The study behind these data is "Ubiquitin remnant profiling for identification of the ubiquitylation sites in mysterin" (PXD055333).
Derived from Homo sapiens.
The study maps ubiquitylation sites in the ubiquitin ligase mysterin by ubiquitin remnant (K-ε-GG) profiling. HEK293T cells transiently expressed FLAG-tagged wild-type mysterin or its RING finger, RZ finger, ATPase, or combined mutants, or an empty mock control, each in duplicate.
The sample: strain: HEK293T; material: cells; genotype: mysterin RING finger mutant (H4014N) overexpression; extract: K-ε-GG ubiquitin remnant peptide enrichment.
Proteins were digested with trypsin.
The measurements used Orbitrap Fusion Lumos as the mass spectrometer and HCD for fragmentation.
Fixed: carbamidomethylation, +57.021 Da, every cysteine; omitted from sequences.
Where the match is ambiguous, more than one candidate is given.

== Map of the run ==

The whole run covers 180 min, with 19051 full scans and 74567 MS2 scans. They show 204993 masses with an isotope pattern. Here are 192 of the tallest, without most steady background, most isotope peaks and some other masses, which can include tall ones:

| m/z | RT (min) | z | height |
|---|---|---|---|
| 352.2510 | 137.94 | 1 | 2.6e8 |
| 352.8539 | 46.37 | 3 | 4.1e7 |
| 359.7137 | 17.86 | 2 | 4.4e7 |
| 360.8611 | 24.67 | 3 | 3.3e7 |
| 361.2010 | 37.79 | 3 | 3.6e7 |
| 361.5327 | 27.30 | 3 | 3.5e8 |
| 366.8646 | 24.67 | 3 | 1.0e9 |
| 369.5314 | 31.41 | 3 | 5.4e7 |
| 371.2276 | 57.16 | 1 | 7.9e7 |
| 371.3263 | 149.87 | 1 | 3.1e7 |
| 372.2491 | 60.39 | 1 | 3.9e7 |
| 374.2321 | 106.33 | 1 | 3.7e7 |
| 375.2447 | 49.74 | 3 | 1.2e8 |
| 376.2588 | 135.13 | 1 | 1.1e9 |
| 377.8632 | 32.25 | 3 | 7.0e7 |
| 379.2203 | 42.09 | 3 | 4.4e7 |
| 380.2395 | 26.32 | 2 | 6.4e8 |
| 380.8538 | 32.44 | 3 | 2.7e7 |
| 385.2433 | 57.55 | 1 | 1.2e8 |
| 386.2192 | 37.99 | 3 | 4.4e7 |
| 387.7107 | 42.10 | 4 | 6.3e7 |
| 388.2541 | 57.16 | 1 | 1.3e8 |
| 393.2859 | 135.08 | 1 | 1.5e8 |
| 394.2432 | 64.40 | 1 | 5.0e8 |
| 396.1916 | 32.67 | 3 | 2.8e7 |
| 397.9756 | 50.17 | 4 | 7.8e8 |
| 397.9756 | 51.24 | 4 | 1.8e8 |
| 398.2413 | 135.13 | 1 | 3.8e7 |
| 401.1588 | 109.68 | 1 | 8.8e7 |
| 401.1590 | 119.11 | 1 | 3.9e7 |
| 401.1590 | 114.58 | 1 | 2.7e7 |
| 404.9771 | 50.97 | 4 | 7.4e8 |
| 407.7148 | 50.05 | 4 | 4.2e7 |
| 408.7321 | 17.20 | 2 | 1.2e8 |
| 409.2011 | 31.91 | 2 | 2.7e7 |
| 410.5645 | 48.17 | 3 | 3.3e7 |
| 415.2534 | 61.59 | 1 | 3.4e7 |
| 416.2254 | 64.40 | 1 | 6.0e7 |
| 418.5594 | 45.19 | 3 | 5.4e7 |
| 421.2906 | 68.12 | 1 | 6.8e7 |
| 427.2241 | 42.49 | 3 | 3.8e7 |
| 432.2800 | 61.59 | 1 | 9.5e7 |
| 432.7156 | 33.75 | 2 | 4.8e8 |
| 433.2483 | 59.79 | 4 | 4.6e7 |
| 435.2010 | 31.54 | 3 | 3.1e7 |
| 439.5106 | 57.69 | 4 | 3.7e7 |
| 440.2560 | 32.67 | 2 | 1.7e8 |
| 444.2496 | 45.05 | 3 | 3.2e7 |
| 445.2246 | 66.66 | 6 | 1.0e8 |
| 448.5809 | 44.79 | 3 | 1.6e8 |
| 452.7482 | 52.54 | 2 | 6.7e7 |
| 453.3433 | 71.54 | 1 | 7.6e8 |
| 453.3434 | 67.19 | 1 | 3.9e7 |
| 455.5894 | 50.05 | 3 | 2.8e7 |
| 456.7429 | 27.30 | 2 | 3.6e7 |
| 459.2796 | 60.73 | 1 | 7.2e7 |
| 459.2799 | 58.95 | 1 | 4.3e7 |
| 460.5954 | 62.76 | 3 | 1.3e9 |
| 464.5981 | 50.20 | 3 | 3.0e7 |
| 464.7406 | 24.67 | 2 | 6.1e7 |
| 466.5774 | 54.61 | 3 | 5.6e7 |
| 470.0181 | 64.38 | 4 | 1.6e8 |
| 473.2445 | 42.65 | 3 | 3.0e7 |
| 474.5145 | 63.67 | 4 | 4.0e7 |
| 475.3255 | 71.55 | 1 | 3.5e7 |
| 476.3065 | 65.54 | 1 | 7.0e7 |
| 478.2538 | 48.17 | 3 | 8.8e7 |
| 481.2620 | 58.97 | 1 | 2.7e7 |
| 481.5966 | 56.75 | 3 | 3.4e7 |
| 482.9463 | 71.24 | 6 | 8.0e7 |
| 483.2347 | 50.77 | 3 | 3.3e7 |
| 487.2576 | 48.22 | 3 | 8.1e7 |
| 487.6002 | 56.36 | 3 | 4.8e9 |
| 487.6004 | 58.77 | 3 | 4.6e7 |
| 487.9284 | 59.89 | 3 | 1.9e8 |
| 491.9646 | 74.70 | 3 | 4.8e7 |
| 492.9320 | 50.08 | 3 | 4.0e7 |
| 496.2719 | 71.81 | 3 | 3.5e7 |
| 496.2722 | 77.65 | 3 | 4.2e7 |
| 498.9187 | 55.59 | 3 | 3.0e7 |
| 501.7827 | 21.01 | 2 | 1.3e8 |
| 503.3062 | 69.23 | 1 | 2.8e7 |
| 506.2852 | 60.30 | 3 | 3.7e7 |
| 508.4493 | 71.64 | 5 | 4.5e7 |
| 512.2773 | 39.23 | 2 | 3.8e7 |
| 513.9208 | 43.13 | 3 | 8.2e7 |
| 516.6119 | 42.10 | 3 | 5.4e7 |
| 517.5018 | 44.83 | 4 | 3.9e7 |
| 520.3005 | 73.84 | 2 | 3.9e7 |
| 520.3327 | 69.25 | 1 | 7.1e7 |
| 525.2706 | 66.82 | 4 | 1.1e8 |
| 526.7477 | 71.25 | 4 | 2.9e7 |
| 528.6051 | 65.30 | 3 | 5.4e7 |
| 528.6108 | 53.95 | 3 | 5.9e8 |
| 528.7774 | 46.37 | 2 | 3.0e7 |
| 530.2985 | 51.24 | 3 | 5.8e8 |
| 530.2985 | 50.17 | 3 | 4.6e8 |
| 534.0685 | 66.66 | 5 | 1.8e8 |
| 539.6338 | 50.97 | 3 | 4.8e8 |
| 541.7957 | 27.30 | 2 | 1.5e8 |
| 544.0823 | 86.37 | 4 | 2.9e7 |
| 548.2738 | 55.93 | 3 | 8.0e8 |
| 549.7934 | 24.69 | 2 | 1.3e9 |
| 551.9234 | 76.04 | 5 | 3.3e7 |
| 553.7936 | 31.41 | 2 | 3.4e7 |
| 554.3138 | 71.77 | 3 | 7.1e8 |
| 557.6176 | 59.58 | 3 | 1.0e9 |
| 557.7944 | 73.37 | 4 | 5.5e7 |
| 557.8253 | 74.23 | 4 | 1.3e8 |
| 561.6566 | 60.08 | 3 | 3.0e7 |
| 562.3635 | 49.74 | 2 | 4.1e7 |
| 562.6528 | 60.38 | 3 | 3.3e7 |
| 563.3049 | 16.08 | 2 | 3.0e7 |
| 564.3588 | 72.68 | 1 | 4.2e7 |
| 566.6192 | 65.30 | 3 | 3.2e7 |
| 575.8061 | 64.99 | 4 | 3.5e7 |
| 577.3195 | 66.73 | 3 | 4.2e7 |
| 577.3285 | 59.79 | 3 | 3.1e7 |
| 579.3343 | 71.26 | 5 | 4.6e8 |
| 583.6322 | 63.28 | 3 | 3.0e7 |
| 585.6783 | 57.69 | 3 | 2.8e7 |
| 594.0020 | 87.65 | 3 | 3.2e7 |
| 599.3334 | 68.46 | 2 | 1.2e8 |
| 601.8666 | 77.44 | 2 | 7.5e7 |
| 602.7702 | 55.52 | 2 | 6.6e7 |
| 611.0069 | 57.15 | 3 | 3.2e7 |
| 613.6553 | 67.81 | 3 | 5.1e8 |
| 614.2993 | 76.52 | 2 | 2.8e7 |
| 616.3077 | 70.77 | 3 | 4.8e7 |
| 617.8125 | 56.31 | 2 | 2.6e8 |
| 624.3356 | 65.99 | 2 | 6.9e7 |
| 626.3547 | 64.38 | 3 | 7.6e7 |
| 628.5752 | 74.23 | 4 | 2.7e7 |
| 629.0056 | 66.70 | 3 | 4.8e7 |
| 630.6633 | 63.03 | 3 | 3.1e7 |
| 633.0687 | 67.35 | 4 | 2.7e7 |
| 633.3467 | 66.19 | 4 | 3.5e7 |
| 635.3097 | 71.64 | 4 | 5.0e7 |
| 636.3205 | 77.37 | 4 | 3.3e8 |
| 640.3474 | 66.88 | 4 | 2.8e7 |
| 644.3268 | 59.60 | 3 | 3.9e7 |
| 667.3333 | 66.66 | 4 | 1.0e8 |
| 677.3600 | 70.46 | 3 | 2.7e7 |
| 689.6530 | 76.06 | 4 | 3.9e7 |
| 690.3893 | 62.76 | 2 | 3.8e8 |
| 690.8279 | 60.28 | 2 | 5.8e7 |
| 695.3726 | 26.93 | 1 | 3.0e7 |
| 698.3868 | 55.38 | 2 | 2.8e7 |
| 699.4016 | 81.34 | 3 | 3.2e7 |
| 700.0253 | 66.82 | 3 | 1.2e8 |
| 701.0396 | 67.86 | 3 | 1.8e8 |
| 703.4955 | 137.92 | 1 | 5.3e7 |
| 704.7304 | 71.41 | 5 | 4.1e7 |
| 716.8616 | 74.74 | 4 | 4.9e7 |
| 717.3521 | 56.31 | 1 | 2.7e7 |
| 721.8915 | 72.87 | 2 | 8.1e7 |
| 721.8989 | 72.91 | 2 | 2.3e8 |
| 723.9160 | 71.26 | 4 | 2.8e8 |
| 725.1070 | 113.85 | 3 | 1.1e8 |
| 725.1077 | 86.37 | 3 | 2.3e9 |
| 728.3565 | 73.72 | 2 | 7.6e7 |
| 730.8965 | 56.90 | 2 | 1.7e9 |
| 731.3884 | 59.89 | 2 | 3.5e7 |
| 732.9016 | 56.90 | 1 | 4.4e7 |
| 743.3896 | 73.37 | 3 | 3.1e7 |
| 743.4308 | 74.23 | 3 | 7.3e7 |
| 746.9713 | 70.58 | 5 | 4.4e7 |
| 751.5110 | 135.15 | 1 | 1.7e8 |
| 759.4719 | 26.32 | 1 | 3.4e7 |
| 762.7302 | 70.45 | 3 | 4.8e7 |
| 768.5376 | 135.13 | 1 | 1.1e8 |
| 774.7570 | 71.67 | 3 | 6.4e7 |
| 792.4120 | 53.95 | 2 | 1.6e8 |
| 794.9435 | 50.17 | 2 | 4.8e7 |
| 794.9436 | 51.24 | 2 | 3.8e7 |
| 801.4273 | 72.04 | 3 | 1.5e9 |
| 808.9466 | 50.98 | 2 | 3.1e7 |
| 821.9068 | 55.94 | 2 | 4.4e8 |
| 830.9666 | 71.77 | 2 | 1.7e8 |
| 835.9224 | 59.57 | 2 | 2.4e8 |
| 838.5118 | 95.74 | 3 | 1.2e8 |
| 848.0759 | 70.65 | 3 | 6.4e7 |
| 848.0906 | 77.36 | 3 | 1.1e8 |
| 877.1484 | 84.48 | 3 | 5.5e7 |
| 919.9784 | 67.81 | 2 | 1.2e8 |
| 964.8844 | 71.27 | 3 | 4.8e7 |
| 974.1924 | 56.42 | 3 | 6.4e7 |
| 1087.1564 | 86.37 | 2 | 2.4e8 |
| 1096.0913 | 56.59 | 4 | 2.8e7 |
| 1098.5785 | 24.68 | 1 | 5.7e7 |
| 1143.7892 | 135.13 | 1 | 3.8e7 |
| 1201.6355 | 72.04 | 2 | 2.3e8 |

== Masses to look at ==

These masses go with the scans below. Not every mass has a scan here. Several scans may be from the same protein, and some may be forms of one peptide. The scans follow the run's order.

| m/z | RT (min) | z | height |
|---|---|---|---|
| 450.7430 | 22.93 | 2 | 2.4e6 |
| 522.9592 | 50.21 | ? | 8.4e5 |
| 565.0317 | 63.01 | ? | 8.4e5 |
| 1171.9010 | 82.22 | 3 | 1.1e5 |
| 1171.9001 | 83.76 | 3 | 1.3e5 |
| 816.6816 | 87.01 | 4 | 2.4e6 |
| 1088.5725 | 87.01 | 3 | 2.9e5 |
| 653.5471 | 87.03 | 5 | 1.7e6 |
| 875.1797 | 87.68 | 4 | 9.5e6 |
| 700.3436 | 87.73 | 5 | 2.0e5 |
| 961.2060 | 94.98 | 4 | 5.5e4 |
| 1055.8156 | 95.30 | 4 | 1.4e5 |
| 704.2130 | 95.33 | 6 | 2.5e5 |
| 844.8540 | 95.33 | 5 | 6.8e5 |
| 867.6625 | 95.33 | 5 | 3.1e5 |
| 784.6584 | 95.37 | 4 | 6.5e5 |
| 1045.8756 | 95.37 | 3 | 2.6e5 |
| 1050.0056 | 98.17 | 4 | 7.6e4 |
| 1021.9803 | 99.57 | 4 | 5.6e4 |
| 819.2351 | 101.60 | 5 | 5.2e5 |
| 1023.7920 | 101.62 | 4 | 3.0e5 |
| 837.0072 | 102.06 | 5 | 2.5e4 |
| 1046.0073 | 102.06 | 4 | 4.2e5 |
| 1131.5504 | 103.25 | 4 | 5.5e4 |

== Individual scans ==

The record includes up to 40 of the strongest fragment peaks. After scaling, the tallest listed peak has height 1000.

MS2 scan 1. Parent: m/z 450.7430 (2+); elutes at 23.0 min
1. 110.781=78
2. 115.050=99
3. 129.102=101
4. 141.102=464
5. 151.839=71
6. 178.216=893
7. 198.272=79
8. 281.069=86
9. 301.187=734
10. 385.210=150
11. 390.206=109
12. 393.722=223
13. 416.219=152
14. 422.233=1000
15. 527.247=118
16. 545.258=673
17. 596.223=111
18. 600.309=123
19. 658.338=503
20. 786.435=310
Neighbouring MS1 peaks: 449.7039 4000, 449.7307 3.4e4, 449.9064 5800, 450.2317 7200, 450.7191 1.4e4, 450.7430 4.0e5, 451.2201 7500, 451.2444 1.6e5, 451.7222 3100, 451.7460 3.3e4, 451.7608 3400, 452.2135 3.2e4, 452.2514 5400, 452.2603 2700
Labelled peaks: 301.187 -> y3 +GPK, 416.219 -> y4 +D, 545.258 -> y5 +E, 658.338 -> y6 +L, 600.309 -> b4, 129.102 -> y1-H2O, 527.247 -> y5-H2O
Match: K(+114.04)LEDGPK - very strong, 99%

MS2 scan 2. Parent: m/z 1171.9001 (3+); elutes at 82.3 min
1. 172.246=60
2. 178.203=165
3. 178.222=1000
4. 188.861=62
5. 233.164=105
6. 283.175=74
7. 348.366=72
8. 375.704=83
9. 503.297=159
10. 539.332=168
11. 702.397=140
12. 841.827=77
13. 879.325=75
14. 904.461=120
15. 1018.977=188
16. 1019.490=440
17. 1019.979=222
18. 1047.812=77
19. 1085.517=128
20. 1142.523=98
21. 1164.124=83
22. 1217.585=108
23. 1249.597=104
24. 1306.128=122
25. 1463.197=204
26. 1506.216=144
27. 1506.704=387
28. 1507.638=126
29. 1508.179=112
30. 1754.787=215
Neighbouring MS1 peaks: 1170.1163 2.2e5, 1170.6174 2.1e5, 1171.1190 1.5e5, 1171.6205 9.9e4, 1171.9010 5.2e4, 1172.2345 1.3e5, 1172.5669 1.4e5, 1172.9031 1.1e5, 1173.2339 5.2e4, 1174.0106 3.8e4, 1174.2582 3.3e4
Labelled peaks: 539.332 -> y5, 702.397 -> y6 +Y, 1754.787 -> y15, 1018.977 -> y18^2 +PGK, 1506.216 -> y28^2, 503.297 -> b3 +FLK(+114.04), 904.461 -> b8, 1249.597 -> y11-H2O, 233.164 -> a2
Match: FLK(+114.04)SGDAAIVDM(+15.99)VPGKPMCVESFSDYPPLGR - weak, 60%; alternatively something else - weak, 40%

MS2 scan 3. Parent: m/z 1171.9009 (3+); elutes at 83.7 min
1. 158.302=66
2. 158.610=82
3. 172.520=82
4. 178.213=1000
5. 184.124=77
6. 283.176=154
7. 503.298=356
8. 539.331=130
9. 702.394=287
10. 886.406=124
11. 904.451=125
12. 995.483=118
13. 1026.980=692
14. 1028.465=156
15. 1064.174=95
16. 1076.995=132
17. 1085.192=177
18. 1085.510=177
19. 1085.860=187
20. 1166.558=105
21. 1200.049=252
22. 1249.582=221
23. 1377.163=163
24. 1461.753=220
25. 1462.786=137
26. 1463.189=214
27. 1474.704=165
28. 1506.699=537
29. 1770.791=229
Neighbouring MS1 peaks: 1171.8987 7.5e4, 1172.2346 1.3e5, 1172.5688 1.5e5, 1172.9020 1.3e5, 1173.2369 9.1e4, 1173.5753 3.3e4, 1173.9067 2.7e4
Labelled peaks: 539.331 -> y5, 702.394 -> y6 +Y, 1770.791 -> y15, 1026.980 -> y18^2 +PGK, 503.298 -> b3 +FLK(+114.04), 904.451 -> b8, 1461.753 -> b13, 1249.582 -> y11-H2O, 283.176 -> internal-PGK
Match: FLK(+114.04)SGDAAIVDMVPGKPM(+15.99)CVESFSDYPPLGR - weak, 60%; alternatively something else - weak, 40%

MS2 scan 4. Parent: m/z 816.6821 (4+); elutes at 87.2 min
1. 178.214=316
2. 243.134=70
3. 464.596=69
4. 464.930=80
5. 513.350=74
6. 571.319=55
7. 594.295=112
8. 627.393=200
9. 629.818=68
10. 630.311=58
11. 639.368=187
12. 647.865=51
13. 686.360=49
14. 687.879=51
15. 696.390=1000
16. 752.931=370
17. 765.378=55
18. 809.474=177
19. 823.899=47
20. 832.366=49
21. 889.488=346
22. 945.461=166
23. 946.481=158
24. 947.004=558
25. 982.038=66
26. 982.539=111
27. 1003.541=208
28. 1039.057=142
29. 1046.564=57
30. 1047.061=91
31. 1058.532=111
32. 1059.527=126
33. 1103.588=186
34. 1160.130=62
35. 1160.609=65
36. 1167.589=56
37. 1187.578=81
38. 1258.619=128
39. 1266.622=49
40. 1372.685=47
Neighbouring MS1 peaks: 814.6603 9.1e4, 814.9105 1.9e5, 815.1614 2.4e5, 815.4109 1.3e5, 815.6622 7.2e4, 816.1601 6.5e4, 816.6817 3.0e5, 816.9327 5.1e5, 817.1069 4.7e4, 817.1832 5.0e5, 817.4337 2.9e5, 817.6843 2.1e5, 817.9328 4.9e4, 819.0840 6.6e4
Labelled peaks: 627.393 -> y4, 647.865 -> y10^2, 696.390 -> y11^2 +P, 464.596 -> y11^3, 752.931 -> y12^2 +L, 809.474 -> y13^2 +I, 889.488 -> y14^2 +C, 947.004 -> y15^2 +D, 1003.541 -> y16^2 +L, 1039.057 -> y17^2 +A, 1103.588 -> y18^2 +E, 1160.130 -> y19^2 +L, 832.366 -> b9, 945.461 -> b10 +L, 1058.532 -> b11 +L, 1187.578 -> b12 +E, 594.295 -> b12^2, 1258.619 -> b13 +A, 629.818 -> b13^2, 686.360 -> b14^2 +L, 823.899 -> b16^2 +DC, 687.879 -> y11-NH3^2, 243.134 -> internal-LE, 464.930 -> y11^3 iso1, 1059.527 -> b11 iso1
Match: KDGNASGTTLLEALDCILPPTRPTDK(+114.04)PLR - strong, 90%

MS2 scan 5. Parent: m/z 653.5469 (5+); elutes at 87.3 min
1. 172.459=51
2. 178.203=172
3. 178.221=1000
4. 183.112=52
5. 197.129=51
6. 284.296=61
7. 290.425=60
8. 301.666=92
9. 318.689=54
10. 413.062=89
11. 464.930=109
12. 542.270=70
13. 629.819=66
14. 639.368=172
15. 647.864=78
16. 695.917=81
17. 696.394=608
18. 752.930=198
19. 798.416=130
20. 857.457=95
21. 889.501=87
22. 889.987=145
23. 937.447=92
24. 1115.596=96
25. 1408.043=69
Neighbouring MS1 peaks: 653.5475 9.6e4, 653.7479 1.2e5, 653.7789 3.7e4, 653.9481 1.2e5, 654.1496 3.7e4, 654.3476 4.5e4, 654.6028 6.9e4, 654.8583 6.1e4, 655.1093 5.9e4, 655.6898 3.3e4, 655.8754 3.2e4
The same neutral mass as scan 4, at another charge and at about the same time. Shared peaks include that scan's b13^2, y10^2, y11^2, y12^2 and y14^2.
Labelled peaks: 647.864 -> y10^2, 696.394 -> y11^2 +P, 752.930 -> y12^2 +L, 889.501 -> y14^2 +CI, 629.819 -> b13^2
Match: KDGNASGTTLLEALDCILPPTRPTDK(+114.04)PLR - weak, 55%; alternatively something else - weak, 45%

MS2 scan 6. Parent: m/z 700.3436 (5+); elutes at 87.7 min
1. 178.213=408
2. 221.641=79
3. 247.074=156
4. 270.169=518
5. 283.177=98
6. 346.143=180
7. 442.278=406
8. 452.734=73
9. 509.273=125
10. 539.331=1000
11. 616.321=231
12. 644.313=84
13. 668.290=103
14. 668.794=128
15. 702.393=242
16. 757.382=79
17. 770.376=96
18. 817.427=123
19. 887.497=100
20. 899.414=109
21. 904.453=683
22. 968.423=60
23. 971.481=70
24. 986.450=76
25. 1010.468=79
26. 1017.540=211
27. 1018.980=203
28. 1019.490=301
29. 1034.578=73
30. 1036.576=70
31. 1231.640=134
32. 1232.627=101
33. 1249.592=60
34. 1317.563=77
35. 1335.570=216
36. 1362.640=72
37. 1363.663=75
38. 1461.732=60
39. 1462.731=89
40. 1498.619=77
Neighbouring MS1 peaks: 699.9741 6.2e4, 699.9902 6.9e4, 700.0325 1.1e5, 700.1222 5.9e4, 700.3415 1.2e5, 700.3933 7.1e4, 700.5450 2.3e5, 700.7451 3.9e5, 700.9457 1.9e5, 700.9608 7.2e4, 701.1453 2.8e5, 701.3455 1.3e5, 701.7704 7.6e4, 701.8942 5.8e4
Labelled peaks: 442.278 -> y4, 221.641 -> y4^2, 539.331 -> y5 +P, 270.169 -> y5^2, 702.393 -> y6 +Y, 817.427 -> y7 +D, 1018.980 -> y18^2, 904.453 -> b8, 452.734 -> b8^2, 1017.540 -> b9 +I, 509.273 -> b9^2, 1231.640 -> b11 +VD, 616.321 -> b11^2, 1461.732 -> b13 +MV, 1019.490 -> b27^3, 1249.592 -> y11-H2O, 1010.468 -> y18-NH3^2, 247.074 -> internal-DM, 283.177 -> internal-PGK, 346.143 -> internal-VDM, 1462.731 -> b13 iso1
Match: FLK(+114.04)SGDAAIVDMVPGKPMCVESFSDYPPLGR - strong, 90%

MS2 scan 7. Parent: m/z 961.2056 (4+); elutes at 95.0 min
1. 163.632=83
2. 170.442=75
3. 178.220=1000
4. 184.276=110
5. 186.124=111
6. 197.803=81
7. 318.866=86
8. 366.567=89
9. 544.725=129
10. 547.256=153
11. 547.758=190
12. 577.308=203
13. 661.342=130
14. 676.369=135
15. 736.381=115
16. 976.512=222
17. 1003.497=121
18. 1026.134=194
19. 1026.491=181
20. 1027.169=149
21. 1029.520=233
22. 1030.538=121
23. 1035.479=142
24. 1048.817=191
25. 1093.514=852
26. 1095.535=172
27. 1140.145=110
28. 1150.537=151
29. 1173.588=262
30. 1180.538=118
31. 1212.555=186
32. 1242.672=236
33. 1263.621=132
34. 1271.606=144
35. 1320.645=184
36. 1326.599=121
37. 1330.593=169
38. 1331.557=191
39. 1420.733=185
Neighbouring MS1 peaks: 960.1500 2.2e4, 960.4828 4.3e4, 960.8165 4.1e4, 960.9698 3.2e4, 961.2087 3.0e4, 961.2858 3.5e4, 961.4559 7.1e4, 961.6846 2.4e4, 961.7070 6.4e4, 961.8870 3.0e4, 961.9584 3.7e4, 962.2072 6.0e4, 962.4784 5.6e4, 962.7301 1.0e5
Labelled peaks: 577.308 -> y4, 1093.514 -> y9, 547.256 -> y9^2, 1003.497 -> b8, 1173.588 -> b10 +VA, 1320.645 -> b11 +F, 1326.599 -> y23-NH3^2, 547.758 -> y9^2 iso1
Match: K(+114.04)IGYNPDTVAFVPISGWNGDNM(+15.99)LEPSANM(+15.99)PWFK - weak, 60%; alternatively something else - weak, 40%

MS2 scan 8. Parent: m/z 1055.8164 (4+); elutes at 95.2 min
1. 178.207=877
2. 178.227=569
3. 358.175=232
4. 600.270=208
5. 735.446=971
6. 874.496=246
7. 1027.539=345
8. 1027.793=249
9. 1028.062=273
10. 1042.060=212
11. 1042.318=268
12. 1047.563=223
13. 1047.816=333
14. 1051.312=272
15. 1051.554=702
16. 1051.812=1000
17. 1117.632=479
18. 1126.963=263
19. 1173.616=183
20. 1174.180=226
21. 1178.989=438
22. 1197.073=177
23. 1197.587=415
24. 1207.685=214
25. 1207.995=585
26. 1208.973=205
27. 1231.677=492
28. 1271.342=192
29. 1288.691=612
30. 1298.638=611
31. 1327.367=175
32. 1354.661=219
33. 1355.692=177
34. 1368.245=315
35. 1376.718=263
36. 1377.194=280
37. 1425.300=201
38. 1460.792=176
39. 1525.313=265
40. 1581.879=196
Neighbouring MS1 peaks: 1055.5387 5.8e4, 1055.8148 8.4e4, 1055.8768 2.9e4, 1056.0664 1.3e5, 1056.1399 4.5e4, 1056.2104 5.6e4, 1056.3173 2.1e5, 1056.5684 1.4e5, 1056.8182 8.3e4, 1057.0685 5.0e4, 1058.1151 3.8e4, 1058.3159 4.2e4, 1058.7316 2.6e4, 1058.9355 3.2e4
Labelled peaks: 735.446 -> y12^2, 1117.632 -> y19^2, 1174.180 -> y20^2 +L, 1368.245 -> y23^2 +DCI, 1207.685 -> y32^3, 358.175 -> b2 +K(+114.04)D, 600.270 -> b5 +GNA, 1271.342 -> b34^3, 1354.661 -> b13-H2O, 1051.312 -> precursor-H2O^4, 1051.554 -> precursor-NH3^4, 1051.812 -> precursor-NH3^4 iso1
Match: K(+114.04)DGNASGTTLLEALDCILPPTRPTDKPLRLPLQDVYK - weak, 60%; alternatively something else - weak, 40%

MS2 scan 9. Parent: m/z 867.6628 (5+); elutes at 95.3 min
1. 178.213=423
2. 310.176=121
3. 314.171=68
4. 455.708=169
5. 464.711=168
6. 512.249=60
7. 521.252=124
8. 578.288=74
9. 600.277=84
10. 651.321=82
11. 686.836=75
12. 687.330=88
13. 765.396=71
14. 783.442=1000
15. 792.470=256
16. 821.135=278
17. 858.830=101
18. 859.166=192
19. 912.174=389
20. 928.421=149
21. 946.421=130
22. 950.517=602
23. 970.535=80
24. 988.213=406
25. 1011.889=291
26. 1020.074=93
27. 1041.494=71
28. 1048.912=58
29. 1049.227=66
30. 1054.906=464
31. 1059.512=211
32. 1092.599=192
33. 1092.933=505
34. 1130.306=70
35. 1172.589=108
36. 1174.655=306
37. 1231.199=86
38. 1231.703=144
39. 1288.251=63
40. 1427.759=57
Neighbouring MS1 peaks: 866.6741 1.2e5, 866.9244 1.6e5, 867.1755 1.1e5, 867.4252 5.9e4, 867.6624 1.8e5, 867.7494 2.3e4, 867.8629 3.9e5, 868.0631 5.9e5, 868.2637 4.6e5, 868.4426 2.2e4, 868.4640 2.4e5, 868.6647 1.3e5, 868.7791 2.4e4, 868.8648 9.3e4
Labelled peaks: no assignments
Match: no confident match

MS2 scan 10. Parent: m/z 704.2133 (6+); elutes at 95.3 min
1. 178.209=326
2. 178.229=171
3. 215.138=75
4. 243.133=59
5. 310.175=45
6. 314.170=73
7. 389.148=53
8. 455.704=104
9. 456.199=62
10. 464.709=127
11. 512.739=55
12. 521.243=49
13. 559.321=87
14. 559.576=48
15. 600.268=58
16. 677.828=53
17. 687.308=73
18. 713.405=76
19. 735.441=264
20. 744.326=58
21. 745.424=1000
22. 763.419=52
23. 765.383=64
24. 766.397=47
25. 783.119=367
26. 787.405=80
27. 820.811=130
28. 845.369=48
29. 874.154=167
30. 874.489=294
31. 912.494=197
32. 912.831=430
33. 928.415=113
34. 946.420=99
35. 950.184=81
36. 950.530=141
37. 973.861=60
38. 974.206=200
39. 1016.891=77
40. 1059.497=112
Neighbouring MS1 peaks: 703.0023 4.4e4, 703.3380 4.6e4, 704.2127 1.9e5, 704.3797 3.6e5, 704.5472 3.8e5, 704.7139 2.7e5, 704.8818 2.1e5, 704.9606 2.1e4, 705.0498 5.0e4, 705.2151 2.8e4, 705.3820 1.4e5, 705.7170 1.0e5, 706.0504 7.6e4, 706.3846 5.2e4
Labelled peaks: 310.175 -> y2 +YK, 735.441 -> y12^2, 745.424 -> y19^3, 783.119 -> y20^3 +L, 820.811 -> y21^3 +I, 874.154 -> y22^3 +C, 912.494 -> y23^3 +D, 950.184 -> y24^3 +L, 973.861 -> y25^3 +A, 1016.891 -> y26^3 +E, 600.268 -> b5, 687.308 -> b6 +S, 744.326 -> b7 +G, 845.369 -> b8 +T, 946.420 -> b9 +T, 1059.497 -> b10 +L, 928.415 -> b9-H2O, 464.709 -> b9-H2O^2, 521.243 -> b10-H2O^2, 677.828 -> b13-H2O^2, 215.138 -> internal-TL, 243.133 -> internal-LE, 314.170 -> internal-LEA, 389.148 -> internal-LDC, 874.489 -> y22^3 iso1, 912.831 -> y23^3 iso1
Match: K(+114.04)DGNASGTTLLEALDCILPPTRPTDKPLRLPLQDVYK - strong, 90%

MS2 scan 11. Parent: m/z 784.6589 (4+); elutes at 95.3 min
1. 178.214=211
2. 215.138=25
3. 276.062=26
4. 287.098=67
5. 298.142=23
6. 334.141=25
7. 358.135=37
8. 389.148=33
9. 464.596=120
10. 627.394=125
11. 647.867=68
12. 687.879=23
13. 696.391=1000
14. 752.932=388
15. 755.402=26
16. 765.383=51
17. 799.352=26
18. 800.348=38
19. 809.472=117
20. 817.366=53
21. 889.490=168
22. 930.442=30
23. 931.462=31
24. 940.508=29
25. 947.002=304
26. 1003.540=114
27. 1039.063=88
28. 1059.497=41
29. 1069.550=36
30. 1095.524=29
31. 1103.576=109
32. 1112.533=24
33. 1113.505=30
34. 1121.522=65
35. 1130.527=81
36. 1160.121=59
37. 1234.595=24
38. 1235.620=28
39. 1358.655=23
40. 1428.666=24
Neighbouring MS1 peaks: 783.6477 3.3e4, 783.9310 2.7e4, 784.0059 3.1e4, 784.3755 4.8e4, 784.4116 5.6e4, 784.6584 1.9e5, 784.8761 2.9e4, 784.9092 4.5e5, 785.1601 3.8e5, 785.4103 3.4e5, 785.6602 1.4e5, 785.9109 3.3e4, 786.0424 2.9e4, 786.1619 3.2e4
Against scan 4, this peptide measures about 128.09 Da lighter. Shared peaks include scan 4's y12^2, y13^2, y14^2, y15^2, y16^2, y17^2, y18^2 and y19^2. Moved by the same mass: that scan's b10 to 817.366 (b9 here), b11 to 930.442 (b10 here), b12 to 1059.497 (b11 here), b13 to 1130.527 (b12 here).
Labelled peaks: 627.394 -> y4, 940.508 -> y7 +PTD, 647.867 -> y10^2 +PTR, 696.391 -> y11^2 +P, 464.596 -> y11^3, 752.932 -> y12^2 +L, 809.472 -> y13^2 +I, 889.490 -> y14^2 +C, 947.002 -> y15^2 +D, 1003.540 -> y16^2 +L, 1039.063 -> y17^2 +A, 1103.576 -> y18^2 +E, 1160.121 -> y19^2 +L, 287.098 -> b3 +DGN, 358.135 -> b4 +A, 817.366 -> b9, 930.442 -> b10 +L, 1059.497 -> b11 +E, 1130.527 -> b12 +A, 1358.655 -> b14 +LD, 687.879 -> y11-NH3^2, 799.352 -> b9-H2O, 800.348 -> b9-NH3, 1112.533 -> b12-H2O, 1113.505 -> b12-NH3, 215.138 -> internal-TL, 276.062 -> internal-DC, 389.148 -> internal-LDC
Match: DGNASGTTLLEALDCILPPTRPTDK(+114.04)PLR - very strong, 99%

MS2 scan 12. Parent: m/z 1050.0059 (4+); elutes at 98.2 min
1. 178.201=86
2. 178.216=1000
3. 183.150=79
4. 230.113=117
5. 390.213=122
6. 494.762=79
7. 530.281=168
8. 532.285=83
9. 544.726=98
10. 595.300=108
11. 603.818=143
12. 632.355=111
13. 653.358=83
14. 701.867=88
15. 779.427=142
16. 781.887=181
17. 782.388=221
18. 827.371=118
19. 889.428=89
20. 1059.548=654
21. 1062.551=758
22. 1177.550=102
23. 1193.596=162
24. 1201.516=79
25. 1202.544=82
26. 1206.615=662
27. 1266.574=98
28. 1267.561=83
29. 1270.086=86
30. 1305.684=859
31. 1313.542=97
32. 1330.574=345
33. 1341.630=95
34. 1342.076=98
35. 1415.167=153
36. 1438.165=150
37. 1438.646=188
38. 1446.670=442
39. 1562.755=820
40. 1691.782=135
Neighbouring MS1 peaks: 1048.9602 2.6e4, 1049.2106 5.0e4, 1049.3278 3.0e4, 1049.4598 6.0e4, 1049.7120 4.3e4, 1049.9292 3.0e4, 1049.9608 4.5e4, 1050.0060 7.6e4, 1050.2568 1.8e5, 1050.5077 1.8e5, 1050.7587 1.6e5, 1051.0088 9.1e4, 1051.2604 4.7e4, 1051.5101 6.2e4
Labelled peaks: 390.213 -> y3 +GWK, 632.355 -> y4 +K(+114.04), 779.427 -> y5 +F, 1062.551 -> y7 +PW, 1193.596 -> y8 +M, 1562.755 -> y12, 781.887 -> y12^2, 1691.782 -> y13 +E, 1446.670 -> y24^2, 889.428 -> b8, 494.762 -> b9^2 +V, 1059.548 -> b10 +A, 530.281 -> b10^2, 1206.615 -> b11 +F, 603.818 -> b11^2, 1305.684 -> b12 +V, 653.358 -> b12^2, 701.867 -> b13^2 +P, 1438.165 -> y24-NH3^2, 595.300 -> b11-NH3^2, 782.388 -> y12^2 iso1
Match: KIGYNPDTVAFVPISGWNGDNM(+15.99)LEPSANMPWFK(+114.04)GWK - strong, 90%

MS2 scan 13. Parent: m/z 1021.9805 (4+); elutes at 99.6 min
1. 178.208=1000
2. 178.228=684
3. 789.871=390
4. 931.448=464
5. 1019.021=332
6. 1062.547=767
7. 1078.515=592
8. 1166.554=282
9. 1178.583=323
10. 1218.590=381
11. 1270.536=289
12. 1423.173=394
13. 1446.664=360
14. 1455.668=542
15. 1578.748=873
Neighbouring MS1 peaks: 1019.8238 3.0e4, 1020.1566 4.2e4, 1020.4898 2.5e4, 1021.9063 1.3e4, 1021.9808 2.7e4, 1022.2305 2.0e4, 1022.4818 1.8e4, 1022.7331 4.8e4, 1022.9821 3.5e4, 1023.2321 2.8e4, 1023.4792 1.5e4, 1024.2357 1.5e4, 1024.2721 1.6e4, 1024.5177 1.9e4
Labelled peaks: 1062.547 -> y7, 1578.748 -> y12, 789.871 -> y12^2, 931.448 -> b9, 1078.515 -> b10 +F
Match: IGYNPDTVAFVPISGWNGDNM(+15.99)LEPSANM(+15.99)PWFK(+114.04)GWK - weak, 50%; alternatively IGYNPDTVAFVPISGWNGDNM(+15.99)LEPSANM(+15.99)PWFKGWK(+114.04) - very weak, 10%; alternatively something else - weak, 40%
The site of the modification is ambiguous.

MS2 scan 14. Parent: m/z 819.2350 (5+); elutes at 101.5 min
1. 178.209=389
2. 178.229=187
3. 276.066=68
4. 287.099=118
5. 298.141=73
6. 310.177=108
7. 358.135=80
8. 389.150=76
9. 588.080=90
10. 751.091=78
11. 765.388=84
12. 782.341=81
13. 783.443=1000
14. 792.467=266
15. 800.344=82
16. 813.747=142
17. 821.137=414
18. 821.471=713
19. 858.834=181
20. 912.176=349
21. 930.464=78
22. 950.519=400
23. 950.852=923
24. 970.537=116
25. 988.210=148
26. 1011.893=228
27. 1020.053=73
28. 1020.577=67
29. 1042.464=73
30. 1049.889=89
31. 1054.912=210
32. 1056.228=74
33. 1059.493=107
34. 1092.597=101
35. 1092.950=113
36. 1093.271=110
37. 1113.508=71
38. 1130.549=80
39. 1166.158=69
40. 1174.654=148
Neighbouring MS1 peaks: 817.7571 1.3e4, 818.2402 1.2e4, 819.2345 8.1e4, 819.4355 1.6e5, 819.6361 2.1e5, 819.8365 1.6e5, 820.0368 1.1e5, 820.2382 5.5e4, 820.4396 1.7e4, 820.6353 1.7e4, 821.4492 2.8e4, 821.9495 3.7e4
Against scan 11, this peptide measures about 956.53 Da heavier. Recurring here: that scan's b3, b4, b10 and b11. Shifted by that mass, divided by the ion's charge: scan 11's y11^2 to 1174.654 (y19^2 here), y11^3 to 783.443 (y19^3 here).
Labelled peaks: 310.177 -> y2 +YK, 792.467 -> y12^2, 751.091 -> y18^3, 1174.654 -> y19^2 +P, 783.443 -> y19^3, 821.137 -> y20^3 +L, 858.834 -> y21^3 +I, 912.176 -> y22^3 +C, 950.519 -> y23^3 +D, 988.210 -> y24^3 +L, 1011.893 -> y25^3 +A, 1054.912 -> y26^3 +E, 1092.597 -> y27^3 +L, 287.099 -> b3 +DGN, 358.135 -> b4 +A, 930.464 -> b10, 1059.493 -> b11 +E, 1166.158 -> y19-NH3^2, 800.344 -> b9-NH3, 1042.464 -> b11-NH3, 1113.508 -> b12-NH3, 276.066 -> internal-DC, 389.150 -> internal-LDC, 821.471 -> y20^3 iso1, 950.852 -> y23^3 iso1
Match: DGNASGTTLLEALDCILPPTRPTDK(+114.04)PLRLPLQDVYK - strong, 85%; alternatively something else - very weak, 15%

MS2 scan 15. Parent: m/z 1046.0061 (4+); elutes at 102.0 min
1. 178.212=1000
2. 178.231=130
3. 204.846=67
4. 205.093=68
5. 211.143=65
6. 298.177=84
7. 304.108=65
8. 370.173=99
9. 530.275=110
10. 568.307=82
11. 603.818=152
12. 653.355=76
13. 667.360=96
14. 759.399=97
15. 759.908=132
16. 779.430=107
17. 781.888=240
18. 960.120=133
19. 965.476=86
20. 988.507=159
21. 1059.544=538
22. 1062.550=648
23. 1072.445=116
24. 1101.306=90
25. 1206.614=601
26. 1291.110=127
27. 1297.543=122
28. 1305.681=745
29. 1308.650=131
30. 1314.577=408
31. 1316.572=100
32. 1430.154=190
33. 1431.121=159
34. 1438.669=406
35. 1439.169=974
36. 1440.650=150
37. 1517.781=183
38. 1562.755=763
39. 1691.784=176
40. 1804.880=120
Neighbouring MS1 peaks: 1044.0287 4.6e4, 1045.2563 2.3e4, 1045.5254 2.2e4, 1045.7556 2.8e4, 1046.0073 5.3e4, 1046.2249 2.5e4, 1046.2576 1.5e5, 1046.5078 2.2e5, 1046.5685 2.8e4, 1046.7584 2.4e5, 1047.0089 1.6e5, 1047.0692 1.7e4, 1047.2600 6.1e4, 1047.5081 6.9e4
Against scan 12, this peptide measures about 16.00 Da lighter. Shared peaks include that scan's b10, b10^2, b11, b12, y7, y12, y12^2 and y13. Shifted by that mass, divided by the ion's charge: scan 12's y24^2 to 1438.669.
Labelled peaks: 1062.550 -> y7, 1562.755 -> y12, 781.888 -> y12^2, 1691.784 -> y13 +E, 1804.880 -> y14 +L, 1438.669 -> y24^2, 988.507 -> b9, 1059.544 -> b10 +A, 530.275 -> b10^2, 1206.614 -> b11 +F, 1305.681 -> b12 +V, 1430.154 -> y24-NH3^2, 211.143 -> internal-PI, 298.177 -> internal-PIS, 370.173 -> internal-PSAN, 1439.169 -> y24^2 iso1
Match: KIGYNPDTVAFVPISGWNGDNMLEPSANMPWFK(+114.04)GWK - strong, 85%; alternatively something else - very weak, 15%

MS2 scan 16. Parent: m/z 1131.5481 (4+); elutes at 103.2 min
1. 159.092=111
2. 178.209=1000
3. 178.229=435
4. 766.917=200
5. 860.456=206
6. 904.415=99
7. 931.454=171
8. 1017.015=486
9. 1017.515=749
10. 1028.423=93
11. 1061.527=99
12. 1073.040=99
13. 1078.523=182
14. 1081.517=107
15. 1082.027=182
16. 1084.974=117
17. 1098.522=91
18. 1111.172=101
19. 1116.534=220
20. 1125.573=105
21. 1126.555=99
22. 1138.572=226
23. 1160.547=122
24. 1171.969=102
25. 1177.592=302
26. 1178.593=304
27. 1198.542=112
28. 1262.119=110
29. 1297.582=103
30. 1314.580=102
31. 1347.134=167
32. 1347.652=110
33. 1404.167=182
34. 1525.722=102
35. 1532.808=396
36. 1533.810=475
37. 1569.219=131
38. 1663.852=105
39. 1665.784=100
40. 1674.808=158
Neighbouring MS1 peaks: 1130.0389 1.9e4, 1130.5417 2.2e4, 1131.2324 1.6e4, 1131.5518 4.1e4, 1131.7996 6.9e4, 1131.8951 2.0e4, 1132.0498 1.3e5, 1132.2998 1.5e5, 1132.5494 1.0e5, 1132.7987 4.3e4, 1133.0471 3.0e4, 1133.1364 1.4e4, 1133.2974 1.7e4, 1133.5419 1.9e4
Labelled peaks: no assignments
Match: none found

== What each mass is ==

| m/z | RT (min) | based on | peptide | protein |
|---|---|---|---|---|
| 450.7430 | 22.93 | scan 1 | K(+114.04)LEDGPK | EEF1A1 (or a close relative) |
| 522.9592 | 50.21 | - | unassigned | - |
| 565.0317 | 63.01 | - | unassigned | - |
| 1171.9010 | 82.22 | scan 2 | FLK(+114.04)SGDAAIVDM(+15.99)VPGKPMCVESFSDYPPLGR (uncertain) | EEF1A1 (or a close relative), if the peptide is right |
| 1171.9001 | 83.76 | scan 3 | FLK(+114.04)SGDAAIVDMVPGKPM(+15.99)CVESFSDYPPLGR (uncertain) | EEF1A1 (or a close relative), if the peptide is right |
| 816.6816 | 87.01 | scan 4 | KDGNASGTTLLEALDCILPPTRPTDK(+114.04)PLR | EEF1A1 (or a close relative) |
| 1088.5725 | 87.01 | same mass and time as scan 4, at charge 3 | KDGNASGTTLLEALDCILPPTRPTDK(+114.04)PLR | EEF1A1 (or a close relative) |
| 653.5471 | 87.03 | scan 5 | KDGNASGTTLLEALDCILPPTRPTDK(+114.04)PLR (uncertain) | EEF1A1 (or a close relative), if the peptide is right |
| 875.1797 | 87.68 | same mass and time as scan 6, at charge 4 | FLK(+114.04)SGDAAIVDMVPGKPMCVESFSDYPPLGR | EEF1A1 (or a close relative) |
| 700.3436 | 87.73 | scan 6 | FLK(+114.04)SGDAAIVDMVPGKPMCVESFSDYPPLGR | EEF1A1 (or a close relative) |
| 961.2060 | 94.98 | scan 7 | K(+114.04)IGYNPDTVAFVPISGWNGDNM(+15.99)LEPSANM(+15.99)PWFK (uncertain) | EEF1A1 (or a close relative), if the peptide is right |
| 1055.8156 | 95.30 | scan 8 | K(+114.04)DGNASGTTLLEALDCILPPTRPTDKPLRLPLQDVYK (uncertain) | EEF1A1 (or a close relative), if the peptide is right |
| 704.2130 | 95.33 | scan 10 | K(+114.04)DGNASGTTLLEALDCILPPTRPTDKPLRLPLQDVYK | EEF1A1 (or a close relative) |
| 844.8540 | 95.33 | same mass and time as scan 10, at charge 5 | K(+114.04)DGNASGTTLLEALDCILPPTRPTDKPLRLPLQDVYK | EEF1A1 (or a close relative) |
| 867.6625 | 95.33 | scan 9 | unassigned | - |
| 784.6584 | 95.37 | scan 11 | DGNASGTTLLEALDCILPPTRPTDK(+114.04)PLR | EEF1A1 (or a close relative) |
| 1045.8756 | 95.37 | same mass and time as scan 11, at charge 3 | DGNASGTTLLEALDCILPPTRPTDK(+114.04)PLR | EEF1A1 (or a close relative) |
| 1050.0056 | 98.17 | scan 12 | KIGYNPDTVAFVPISGWNGDNM(+15.99)LEPSANMPWFK(+114.04)GWK | EEF1A1 (or a close relative) |
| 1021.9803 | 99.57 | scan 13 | IGYNPDTVAFVPISGWNGDNM(+15.99)LEPSANM(+15.99)PWFK(+114.04)GWK (uncertain) | EEF1A1 (or a close relative), if the peptide is right |
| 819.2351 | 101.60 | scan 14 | DGNASGTTLLEALDCILPPTRPTDK(+114.04)PLRLPLQDVYK | EEF1A1 (or a close relative) |
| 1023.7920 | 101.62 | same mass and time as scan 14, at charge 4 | DGNASGTTLLEALDCILPPTRPTDK(+114.04)PLRLPLQDVYK | EEF1A1 (or a close relative) |
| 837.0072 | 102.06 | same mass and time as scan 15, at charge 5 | KIGYNPDTVAFVPISGWNGDNMLEPSANMPWFK(+114.04)GWK | EEF1A1 (or a close relative) |
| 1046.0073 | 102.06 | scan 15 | KIGYNPDTVAFVPISGWNGDNMLEPSANMPWFK(+114.04)GWK | EEF1A1 (or a close relative) |
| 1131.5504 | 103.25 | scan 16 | unassigned | - |

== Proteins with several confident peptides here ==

- Scans 1, 4, 6, 10, 11, 12, 14 and 15: 7 peptides of Elongation factor 1-alpha 1 (EEF1A1, P68104). These scans cover residues 180-215, 219-255 and 386-423 of its 462 residues. Each could also come from a close relative. Scans 2, 3, 5, 7, 8 and 13 may belong here too.